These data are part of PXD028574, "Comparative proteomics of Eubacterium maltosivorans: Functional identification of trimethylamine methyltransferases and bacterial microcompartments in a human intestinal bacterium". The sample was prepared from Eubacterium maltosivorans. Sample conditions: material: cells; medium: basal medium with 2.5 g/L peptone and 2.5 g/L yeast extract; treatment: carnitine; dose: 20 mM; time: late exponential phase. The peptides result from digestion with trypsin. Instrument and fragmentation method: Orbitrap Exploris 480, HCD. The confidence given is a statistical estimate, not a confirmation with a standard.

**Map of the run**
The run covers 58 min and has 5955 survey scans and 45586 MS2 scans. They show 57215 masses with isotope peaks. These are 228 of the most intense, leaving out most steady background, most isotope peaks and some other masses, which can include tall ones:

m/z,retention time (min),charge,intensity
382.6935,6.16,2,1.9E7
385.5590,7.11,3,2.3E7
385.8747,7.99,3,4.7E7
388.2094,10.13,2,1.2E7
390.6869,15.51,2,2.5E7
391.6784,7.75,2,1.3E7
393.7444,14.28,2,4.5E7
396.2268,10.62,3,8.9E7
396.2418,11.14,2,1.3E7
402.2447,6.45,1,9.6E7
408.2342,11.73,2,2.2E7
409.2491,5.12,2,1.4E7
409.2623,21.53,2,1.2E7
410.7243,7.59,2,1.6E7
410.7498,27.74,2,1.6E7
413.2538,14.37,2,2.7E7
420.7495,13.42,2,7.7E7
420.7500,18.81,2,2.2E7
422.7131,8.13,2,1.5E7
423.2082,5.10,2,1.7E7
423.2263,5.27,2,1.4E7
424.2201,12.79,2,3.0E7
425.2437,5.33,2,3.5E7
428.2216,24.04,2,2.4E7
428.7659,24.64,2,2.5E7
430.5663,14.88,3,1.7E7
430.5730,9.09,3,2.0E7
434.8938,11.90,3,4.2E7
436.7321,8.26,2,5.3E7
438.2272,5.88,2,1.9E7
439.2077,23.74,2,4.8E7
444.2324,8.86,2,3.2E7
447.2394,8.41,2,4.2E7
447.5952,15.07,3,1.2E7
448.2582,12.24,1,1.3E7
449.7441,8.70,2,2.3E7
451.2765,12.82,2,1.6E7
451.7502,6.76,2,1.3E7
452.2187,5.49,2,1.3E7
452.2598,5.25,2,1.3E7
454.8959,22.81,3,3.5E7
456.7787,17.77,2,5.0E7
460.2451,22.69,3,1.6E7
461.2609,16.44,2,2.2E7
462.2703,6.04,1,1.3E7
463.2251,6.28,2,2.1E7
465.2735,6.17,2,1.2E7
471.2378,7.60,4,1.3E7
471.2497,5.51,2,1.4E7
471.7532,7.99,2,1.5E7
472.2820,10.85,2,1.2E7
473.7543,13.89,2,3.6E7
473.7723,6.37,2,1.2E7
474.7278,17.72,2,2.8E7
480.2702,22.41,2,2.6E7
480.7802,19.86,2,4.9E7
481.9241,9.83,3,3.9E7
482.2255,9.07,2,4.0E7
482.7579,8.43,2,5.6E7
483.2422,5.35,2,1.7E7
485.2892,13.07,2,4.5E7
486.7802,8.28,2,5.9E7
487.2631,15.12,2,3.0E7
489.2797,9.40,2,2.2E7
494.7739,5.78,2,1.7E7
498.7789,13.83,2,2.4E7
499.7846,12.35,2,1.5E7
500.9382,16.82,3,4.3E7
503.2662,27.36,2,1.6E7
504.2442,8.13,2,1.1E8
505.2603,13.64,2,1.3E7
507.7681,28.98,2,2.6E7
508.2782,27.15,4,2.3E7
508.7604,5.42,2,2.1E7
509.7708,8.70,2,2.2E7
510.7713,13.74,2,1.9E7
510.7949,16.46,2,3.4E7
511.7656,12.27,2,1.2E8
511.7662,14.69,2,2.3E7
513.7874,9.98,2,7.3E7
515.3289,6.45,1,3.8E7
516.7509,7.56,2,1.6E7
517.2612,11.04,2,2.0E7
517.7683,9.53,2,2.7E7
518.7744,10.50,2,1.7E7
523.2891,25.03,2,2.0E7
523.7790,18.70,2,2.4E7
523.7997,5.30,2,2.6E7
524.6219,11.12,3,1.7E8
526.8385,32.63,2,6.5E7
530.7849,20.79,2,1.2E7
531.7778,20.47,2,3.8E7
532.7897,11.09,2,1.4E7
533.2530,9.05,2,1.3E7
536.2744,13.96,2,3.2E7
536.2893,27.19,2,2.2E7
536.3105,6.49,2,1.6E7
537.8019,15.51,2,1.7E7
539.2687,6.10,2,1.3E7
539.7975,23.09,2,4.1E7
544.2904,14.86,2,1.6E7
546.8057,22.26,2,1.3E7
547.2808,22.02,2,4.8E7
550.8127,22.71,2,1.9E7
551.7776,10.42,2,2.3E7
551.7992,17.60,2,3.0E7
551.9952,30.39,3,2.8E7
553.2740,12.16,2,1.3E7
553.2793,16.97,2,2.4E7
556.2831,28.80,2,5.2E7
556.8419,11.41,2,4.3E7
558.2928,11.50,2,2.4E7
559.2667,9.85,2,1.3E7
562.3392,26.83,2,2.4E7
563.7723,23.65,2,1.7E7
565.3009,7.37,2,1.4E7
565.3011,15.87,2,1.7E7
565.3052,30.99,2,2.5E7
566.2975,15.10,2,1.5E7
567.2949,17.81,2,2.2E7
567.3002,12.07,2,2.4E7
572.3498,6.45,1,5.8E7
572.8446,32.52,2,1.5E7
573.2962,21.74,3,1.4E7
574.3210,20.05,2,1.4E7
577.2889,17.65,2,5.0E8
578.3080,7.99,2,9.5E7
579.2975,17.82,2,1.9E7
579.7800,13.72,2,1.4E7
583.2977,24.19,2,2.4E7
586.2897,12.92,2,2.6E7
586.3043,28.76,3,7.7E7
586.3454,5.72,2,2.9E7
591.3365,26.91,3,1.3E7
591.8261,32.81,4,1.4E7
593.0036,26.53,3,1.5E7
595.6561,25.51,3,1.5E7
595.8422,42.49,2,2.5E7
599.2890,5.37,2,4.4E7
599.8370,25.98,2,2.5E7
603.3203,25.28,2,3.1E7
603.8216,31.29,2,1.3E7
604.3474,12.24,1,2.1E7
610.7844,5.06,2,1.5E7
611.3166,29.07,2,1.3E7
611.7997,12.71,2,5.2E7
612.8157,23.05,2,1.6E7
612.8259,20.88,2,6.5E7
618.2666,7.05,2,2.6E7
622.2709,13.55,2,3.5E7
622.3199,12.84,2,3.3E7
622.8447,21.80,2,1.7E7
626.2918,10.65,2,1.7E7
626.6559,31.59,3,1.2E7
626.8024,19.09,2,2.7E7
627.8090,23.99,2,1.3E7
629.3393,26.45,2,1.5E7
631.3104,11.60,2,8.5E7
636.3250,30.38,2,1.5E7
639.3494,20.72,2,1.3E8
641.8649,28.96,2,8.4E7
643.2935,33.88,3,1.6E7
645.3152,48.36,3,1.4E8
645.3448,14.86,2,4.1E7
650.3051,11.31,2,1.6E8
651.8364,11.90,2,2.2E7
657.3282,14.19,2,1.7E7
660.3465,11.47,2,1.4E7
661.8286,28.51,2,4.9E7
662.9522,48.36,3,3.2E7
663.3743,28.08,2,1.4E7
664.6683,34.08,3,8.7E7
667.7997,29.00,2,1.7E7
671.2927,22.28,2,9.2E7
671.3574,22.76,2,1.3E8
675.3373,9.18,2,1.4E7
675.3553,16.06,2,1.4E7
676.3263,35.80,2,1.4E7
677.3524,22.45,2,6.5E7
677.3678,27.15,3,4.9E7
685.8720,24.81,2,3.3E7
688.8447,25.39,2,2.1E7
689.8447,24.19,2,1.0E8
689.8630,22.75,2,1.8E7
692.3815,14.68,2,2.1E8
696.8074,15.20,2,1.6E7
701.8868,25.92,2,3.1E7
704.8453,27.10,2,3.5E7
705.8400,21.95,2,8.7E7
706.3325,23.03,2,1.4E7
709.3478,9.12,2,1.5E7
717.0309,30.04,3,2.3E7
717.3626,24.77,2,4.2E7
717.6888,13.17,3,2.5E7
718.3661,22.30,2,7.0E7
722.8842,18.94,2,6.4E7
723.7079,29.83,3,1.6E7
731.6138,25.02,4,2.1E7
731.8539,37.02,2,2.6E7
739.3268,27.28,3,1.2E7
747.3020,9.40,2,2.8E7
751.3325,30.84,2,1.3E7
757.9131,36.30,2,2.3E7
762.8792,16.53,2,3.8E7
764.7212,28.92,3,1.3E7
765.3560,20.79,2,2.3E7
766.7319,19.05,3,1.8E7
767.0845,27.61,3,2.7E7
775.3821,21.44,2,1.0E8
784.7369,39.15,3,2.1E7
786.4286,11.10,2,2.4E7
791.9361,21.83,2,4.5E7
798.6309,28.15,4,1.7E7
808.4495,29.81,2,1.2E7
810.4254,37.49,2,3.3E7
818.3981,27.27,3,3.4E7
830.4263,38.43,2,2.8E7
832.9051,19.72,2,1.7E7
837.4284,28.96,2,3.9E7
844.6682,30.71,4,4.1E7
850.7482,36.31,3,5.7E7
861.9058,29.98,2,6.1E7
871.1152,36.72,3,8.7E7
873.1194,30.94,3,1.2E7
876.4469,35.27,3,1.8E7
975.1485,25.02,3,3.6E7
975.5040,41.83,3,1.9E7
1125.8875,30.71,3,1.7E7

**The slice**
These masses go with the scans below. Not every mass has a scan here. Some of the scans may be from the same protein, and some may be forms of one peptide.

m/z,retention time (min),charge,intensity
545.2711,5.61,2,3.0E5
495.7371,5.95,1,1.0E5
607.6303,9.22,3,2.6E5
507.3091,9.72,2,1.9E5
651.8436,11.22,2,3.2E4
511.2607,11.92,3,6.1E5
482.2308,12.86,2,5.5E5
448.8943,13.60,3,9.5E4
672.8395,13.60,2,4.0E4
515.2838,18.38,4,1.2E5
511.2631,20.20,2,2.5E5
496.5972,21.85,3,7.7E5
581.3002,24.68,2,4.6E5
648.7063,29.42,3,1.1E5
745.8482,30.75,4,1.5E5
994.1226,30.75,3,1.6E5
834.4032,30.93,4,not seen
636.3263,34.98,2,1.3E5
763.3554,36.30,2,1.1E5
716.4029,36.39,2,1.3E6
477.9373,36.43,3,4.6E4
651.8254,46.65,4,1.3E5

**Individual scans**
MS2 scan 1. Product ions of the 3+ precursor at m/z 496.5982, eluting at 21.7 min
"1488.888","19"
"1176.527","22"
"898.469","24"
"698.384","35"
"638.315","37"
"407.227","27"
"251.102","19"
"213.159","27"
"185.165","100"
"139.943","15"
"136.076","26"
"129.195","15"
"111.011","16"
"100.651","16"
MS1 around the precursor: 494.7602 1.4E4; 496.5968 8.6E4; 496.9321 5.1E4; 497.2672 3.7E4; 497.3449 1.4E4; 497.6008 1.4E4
Interpreted peaks: [(407.227, "y3 +PYK"), (698.384, "y5 +YK"), (898.469, "y7 +EA"), (638.315, "y10 2+ +VDY"), (213.159, "b2 +VL"), (185.165, "a2"), (136.076, "immonium Y")]
Rank 1: VLVDYEAYKPYK
ID confidence: strong, 90%
Source protein: Ppx/GppA family phosphatase (CPZ25_009185, A0A4P9C7I8)

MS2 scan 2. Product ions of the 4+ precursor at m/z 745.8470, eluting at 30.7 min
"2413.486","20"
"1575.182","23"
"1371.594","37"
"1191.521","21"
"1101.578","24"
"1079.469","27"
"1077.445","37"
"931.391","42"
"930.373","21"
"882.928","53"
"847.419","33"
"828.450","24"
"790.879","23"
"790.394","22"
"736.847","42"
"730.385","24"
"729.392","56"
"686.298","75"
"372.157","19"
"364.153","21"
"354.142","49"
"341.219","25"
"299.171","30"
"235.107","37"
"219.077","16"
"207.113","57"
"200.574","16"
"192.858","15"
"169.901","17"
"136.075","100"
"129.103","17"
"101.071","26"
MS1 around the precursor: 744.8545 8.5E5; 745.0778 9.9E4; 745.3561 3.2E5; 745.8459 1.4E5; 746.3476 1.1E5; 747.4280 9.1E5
Interpreted peaks: [(341.219, "y3 +PPK"), (1371.594, "y11"), (686.298, "y11 2+"), (235.107, "b2 +YA"), (364.153, "b3 +E"), (129.103, "y1-H2O"), (1079.469, "y18-H2O 2+"), (207.113, "a2"), (136.075, "immonium Y")]
Rank 1: YAEEALKYNLDGLEPMEDYEEHPPK
ID confidence: weak, 60%
Source protein: Ribosome hibernation promoting factor (raiA, A0A4P9CE77), if the peptide is right

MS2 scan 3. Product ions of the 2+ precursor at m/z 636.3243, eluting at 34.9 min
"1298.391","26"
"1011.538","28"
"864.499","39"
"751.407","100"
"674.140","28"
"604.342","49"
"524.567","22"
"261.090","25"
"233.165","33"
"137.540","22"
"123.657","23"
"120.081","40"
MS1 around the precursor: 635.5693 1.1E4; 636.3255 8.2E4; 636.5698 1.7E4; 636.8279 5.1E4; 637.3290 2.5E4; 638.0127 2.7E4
Interpreted peaks: [(604.342, "y6"), (751.407, "y7 +F"), (864.499, "y8 +I"), (261.090, "b2 +EM"), (120.081, "immonium F")]
Rank 1: EMFIFGTSALR
ID confidence: strong, 90%
Source protein: Ppx/GppA family phosphatase (CPZ25_009185, A0A4P9C7I8)

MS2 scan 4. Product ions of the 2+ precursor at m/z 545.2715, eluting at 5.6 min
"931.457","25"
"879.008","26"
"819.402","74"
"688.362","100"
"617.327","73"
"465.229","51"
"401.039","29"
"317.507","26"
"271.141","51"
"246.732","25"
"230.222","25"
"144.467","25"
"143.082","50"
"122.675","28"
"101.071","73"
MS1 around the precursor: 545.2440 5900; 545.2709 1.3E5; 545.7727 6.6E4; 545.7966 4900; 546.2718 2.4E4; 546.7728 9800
Interpreted peaks: [(617.327, "y6"), (688.362, "y7 +A"), (819.402, "y8 +M"), (143.082, "b2 +AA"), (271.141, "b3 +Q"), (465.229, "y9-H2O 2+"), (101.071, "immonium Q")]
Rank 1: AAQMAAEQAAK
ID confidence: strong, 90%
Source protein: Small ribosomal subunit protein uS11 (rpsK, A0A4P9C8B0)

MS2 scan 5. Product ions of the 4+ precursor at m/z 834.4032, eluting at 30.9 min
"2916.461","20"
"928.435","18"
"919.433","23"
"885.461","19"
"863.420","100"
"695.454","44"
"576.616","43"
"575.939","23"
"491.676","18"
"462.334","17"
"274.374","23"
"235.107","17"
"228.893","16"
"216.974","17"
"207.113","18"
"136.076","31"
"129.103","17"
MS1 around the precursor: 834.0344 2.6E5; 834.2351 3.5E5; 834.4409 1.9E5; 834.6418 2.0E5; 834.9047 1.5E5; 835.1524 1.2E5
Interpreted peaks: [(695.454, "y6"), (863.420, "y14 2+"), (235.107, "b2 +YA"), (919.433, "b16 2+"), (207.113, "a2"), (136.076, "immonium Y")]
Rank 1: YAEEALKYNLDGLEPMEDYEEHPPKVVR
ID confidence: weak, 60%
Source protein: Ribosome hibernation promoting factor (raiA, A0A4P9CE77), if the peptide is right

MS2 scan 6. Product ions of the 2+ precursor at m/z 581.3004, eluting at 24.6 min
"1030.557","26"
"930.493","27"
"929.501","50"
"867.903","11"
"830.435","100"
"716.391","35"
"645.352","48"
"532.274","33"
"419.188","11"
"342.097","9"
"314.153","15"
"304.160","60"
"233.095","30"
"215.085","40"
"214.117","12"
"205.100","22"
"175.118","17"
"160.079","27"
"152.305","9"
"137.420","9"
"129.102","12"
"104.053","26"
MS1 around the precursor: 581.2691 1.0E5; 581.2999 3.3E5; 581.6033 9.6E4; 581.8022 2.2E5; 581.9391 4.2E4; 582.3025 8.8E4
Interpreted peaks: [(175.118, "y1 +R"), (304.160, "y2 +E"), (419.188, "y3 +D"), (532.274, "y4 +I"), (645.352, "y5 +L"), (716.391, "y6 +A"), (830.435, "y7 +N"), (929.501, "y8 +V"), (1030.557, "y9 +T"), (233.095, "b2 +MT"), (215.085, "b2-H2O"), (314.153, "b3-H2O"), (205.100, "a2"), (214.117, "int VN"), (104.053, "immonium M")]
Rank 1: MTVNALIDER
ID confidence: very strong, 99%
Source protein: Glycosyl hydrolase (CPZ25_017900, A0A4P9CDS0)

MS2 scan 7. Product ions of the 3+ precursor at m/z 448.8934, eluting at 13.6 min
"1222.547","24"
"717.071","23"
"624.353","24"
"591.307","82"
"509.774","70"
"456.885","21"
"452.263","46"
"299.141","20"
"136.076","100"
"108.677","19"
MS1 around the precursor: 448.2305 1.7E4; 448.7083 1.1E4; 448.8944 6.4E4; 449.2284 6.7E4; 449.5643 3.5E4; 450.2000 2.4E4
Interpreted peaks: [(452.263, "y7 2+"), (509.774, "y8 2+ +D"), (591.307, "y9 2+ +Y"), (624.353, "y5-NH3"), (299.141, "a2"), (136.076, "immonium Y")]
Rank 1: YYDYVNRPVR
ID confidence: strong, 90%
Source protein: Glycosyl hydrolase (CPZ25_017900, A0A4P9CDS0)

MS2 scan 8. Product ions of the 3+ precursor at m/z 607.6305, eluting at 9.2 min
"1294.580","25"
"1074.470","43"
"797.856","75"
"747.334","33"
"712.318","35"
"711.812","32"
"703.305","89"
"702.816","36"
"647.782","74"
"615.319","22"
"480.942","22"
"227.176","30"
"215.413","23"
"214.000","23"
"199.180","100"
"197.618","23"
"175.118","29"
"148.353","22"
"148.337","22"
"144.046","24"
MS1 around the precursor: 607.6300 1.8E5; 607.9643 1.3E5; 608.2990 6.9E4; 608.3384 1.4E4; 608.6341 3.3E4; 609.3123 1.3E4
Interpreted peaks: [(175.118, "y1 +R"), (1074.470, "y9"), (1294.580, "y11 +GY"), (647.782, "y11 2+"), (711.812, "y12 2+ +Q"), (747.334, "y13 2+ +A"), (797.856, "y14 2+ +T"), (227.176, "b2 +LL"), (702.816, "y12-H2O 2+"), (703.305, "y12-NH3 2+"), (199.180, "a2"), (712.318, "y12 2+ iso1")]
Rank 1: LLTAQGYSDSSEEKHR
ID confidence: strong, 90%
Source protein: Glycosyl hydrolase (CPZ25_017900, A0A4P9CDS0)

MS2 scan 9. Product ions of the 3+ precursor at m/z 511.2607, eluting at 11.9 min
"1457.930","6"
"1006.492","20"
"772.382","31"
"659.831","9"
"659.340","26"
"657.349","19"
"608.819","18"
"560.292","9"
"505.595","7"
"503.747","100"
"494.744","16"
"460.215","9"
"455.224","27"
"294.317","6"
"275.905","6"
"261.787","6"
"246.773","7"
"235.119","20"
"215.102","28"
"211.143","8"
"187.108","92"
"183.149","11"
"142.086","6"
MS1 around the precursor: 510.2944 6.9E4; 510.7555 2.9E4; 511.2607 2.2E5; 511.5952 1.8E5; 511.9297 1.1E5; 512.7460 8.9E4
Interpreted peaks: [(657.349, "y6"), (772.382, "y7 +N[+0.9840]"), (455.224, "y8 2+ +H"), (1006.492, "y9 +P"), (503.747, "y9 2+"), (560.292, "y10 2+ +I"), (608.819, "y11 2+ +P"), (659.340, "y12 2+ +T"), (215.102, "b2 +DV"), (187.108, "a2"), (505.595, "parent-NH3 3+"), (183.149, "int PI-CO"), (211.143, "int PI"), (235.119, "int PH")]
Rank 1: DVTPIPHN[+0.9840]GCRPPK
ID confidence: very strong, 99%
Source protein: Small ribosomal subunit protein uS11 (rpsK, A0A4P9C8B0)

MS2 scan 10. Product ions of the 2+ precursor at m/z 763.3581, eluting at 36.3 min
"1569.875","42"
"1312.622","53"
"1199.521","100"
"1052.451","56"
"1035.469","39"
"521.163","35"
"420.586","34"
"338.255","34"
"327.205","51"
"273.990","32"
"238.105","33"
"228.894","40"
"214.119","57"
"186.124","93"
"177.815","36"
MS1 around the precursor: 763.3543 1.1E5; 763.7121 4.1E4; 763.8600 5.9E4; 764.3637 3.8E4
Interpreted peaks: [(1052.451, "y9"), (1199.521, "y10 +F"), (1312.622, "y11 +L"), (214.119, "b2 +NV"), (327.205, "b3 +L"), (186.124, "a2")]
Rank 1: NVLFDTVDWSACR
ID confidence: strong, 90%
Source protein: FprA family A-type flavoprotein (CPZ25_000960, A0A4P9C5U6)

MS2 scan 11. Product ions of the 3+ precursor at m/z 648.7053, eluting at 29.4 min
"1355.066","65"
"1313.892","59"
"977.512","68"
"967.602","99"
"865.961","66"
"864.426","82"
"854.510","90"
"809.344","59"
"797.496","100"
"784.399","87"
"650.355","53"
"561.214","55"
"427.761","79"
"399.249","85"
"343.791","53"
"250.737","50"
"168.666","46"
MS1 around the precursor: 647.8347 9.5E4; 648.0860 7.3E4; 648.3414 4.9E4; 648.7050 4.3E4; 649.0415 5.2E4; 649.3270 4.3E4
Interpreted peaks: [(797.496, "y7"), (399.249, "y7 2+"), (854.510, "y8 +G"), (427.761, "y8 2+"), (967.602, "y9 +L"), (864.426, "b9"), (977.512, "b10 +I")]
Rank 1: EAHAAGVDLILGPGLNIKR
ID confidence: weak, 60%
Source protein: Glycosyl hydrolase (CPZ25_017900, A0A4P9CDS0), if the peptide is right

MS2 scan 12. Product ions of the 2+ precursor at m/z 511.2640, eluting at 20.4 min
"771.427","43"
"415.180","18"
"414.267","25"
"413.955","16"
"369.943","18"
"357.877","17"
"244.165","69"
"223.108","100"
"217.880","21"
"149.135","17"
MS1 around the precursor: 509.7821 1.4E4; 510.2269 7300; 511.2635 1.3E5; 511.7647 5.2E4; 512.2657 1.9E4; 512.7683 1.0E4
Interpreted peaks: [(244.165, "y2 +PK"), (414.267, "y4 +GI"), (771.427, "y7 +DEL"), (223.108, "a2"), (415.180, "int DELG")]
Rank 1: SYDELGIPK
ID confidence: strong, 90%
Source protein: Glycosyl hydrolase (CPZ25_017900, A0A4P9CDS0)

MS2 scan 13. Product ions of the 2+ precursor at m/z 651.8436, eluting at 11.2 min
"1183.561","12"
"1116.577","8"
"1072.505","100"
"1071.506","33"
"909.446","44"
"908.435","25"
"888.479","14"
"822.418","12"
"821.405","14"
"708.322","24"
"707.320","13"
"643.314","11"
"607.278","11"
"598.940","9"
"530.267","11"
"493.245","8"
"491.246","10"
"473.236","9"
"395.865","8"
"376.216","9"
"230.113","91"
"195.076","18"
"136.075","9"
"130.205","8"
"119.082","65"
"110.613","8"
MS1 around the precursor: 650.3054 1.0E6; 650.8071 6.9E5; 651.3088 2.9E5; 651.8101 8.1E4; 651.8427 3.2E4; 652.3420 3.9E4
Interpreted peaks: [(530.267, "y6"), (888.479, "y9 +MVK"), (1116.577, "y11 +EV")]
Rank 1: SVEVMVKGPGSGR
ID confidence: strong, 90%
Source protein: Small ribosomal subunit protein uS11 (rpsK, A0A4P9C8B0)

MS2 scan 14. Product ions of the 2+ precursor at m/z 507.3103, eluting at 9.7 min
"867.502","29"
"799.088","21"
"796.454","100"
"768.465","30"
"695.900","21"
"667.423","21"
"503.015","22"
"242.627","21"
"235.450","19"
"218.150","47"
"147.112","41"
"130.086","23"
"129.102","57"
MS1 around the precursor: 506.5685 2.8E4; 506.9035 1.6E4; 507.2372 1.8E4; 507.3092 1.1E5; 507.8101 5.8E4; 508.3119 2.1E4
Interpreted peaks: [(147.112, "y1 +K"), (218.150, "y2 +A"), (667.423, "b6"), (867.502, "b8 +EA"), (129.102, "y1-H2O"), (130.086, "y1-NH3")]
Rank 1: RQIVGLEAK
ID confidence: strong, 90%
Source protein: Ppx/GppA family phosphatase (CPZ25_009185, A0A4P9C7I8)

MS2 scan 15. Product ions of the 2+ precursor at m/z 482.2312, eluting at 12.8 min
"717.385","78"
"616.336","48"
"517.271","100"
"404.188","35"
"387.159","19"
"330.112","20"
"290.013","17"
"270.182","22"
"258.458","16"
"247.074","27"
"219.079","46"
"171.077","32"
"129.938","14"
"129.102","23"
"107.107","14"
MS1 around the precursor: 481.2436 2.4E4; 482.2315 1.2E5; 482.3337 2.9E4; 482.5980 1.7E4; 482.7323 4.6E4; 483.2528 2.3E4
Interpreted peaks: [(404.188, "y3 +NDR"), (517.271, "y4 +I"), (616.336, "y5 +V"), (717.385, "y6 +T"), (247.074, "b2 +DM"), (387.159, "y3-NH3"), (330.112, "b3-H2O"), (219.079, "a2")]
Rank 1: DMTVINDR
ID confidence: very strong, 99%
Source protein: FprA family A-type flavoprotein (CPZ25_000960, A0A4P9C5U6)

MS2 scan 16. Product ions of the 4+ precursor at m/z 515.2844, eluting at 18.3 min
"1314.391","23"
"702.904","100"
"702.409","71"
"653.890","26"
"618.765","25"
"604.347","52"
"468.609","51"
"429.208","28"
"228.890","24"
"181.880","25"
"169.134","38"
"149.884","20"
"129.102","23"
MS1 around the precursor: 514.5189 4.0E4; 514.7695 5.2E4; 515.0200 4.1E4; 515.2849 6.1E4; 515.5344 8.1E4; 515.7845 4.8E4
Interpreted peaks: [(604.347, "y10 2+"), (653.890, "y11 2+ +V"), (702.409, "y12 2+ +P"), (468.609, "y12 3+"), (429.208, "b5"), (702.904, "y12 2+ iso1")]
Rank 1: QAAGTPEPVDINKQHLLAR
ID confidence: weak, 60%
Source protein: Glycosyl hydrolase (CPZ25_017900, A0A4P9CDS0), if the peptide is right

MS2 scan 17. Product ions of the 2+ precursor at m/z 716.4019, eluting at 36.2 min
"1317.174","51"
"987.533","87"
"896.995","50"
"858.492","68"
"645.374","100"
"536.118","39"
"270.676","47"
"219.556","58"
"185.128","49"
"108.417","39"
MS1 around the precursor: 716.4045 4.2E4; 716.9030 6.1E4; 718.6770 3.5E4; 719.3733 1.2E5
Interpreted peaks: [(645.374, "y5"), (858.492, "y7 +NV"), (987.533, "y8 +E"), (185.128, "b2 +LA")]
Rank 1: LALFENVYPIPR
ID confidence: strong, 90%
Source protein: FprA family A-type flavoprotein (CPZ25_000960, A0A4P9C5U6)

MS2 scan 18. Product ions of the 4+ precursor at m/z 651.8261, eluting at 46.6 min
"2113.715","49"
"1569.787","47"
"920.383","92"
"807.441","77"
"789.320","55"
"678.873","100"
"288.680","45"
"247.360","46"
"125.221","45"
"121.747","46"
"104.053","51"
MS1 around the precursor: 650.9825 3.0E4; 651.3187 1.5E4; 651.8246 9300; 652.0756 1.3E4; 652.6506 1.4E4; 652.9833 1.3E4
Interpreted peaks: [(678.873, "y12 2+"), (807.441, "y15 2+ +GSI"), (789.320, "b7"), (920.383, "b8 +M"), (104.053, "immonium M")]
Rank 1: AEEKSEDMAGSIEAVVDKLEGQLR
ID confidence: weak, 60%
Source protein: Ribosome hibernation promoting factor (raiA, A0A4P9CE77), if the peptide is right

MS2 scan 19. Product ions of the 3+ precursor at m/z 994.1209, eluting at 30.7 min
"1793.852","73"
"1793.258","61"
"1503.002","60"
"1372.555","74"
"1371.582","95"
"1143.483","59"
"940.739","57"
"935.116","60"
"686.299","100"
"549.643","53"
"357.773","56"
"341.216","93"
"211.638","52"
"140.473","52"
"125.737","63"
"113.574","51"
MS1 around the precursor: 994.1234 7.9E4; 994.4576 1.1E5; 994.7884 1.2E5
Interpreted peaks: [(341.216, "y3 +PPK"), (1143.483, "y9"), (1371.582, "y11 +PM"), (686.299, "y11 2+")]
Rank 1: YAEEALKYNLDGLEPMEDYEEHPPK
ID confidence: weak, 60%
Source protein: Ribosome hibernation promoting factor (raiA, A0A4P9CE77), if the peptide is right

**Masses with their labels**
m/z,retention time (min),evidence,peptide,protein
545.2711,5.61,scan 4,AAQMAAEQAAK,rpsK
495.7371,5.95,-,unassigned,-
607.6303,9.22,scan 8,LLTAQGYSDSSEEKHR,Glycosyl hydrolase (A0A4P9CDS0)
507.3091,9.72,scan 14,RQIVGLEAK,Ppx/GppA family phosphatase (A0A4P9C7I8)
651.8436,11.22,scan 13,SVEVMVKGPGSGR,rpsK
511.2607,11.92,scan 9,DVTPIPHN[+0.9840]GCRPPK,rpsK
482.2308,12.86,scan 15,DMTVINDR,FprA family A-type flavoprotein (A0A4P9C5U6)
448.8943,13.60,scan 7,YYDYVNRPVR,Glycosyl hydrolase (A0A4P9CDS0)
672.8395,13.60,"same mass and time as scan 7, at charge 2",YYDYVNRPVR,Glycosyl hydrolase (A0A4P9CDS0)
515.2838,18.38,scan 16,QAAGTPEPVDINKQHLLAR (uncertain),"Glycosyl hydrolase (A0A4P9CDS0), if the peptide is right"
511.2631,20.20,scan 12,SYDELGIPK,Glycosyl hydrolase (A0A4P9CDS0)
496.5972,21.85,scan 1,VLVDYEAYKPYK,Ppx/GppA family phosphatase (A0A4P9C7I8)
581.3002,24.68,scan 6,MTVNALIDER,Glycosyl hydrolase (A0A4P9CDS0)
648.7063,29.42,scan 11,EAHAAGVDLILGPGLNIKR (uncertain),"Glycosyl hydrolase (A0A4P9CDS0), if the peptide is right"
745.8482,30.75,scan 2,YAEEALKYNLDGLEPMEDYEEHPPK (uncertain),"raiA, if the peptide is right"
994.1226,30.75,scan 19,YAEEALKYNLDGLEPMEDYEEHPPK (uncertain),"raiA, if the peptide is right"
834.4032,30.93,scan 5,YAEEALKYNLDGLEPMEDYEEHPPKVVR (uncertain),"raiA, if the peptide is right"
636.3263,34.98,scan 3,EMFIFGTSALR,Ppx/GppA family phosphatase (A0A4P9C7I8)
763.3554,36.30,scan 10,NVLFDTVDWSACR,FprA family A-type flavoprotein (A0A4P9C5U6)
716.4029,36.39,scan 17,LALFENVYPIPR,FprA family A-type flavoprotein (A0A4P9C5U6)
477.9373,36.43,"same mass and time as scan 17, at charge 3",LALFENVYPIPR,FprA family A-type flavoprotein (A0A4P9C5U6)
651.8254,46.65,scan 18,AEEKSEDMAGSIEAVVDKLEGQLR (uncertain),"raiA, if the peptide is right"

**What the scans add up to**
- Scans 1, 3 and 14: 3 peptides of Ppx/GppA family phosphatase (CPZ25_009185, A0A4P9C7I8). These scans cover residues 85-95, 201-212 and 264-272 of its 317 residues.
- Scans 4, 9 and 13: 3 peptides of Small ribosomal subunit protein uS11 (rpsK, A0A4P9C8B0). These scans cover residues 63-73, 82-94 and 113-126 of its 130 residues.
- Scans 6, 7, 8 and 12: 4 peptides of Glycosyl hydrolase (CPZ25_017900, A0A4P9CDS0). These scans cover residues 32-40, 166-175, 383-398 and 539-548 of its 873 residues. Scans 11 and 16 may belong here too.
- Scans 10, 15 and 17: 3 peptides of FprA family A-type flavoprotein (CPZ25_000960, A0A4P9C5U6). These scans cover residues 21-32, 46-58 and 369-376 of its 407 residues.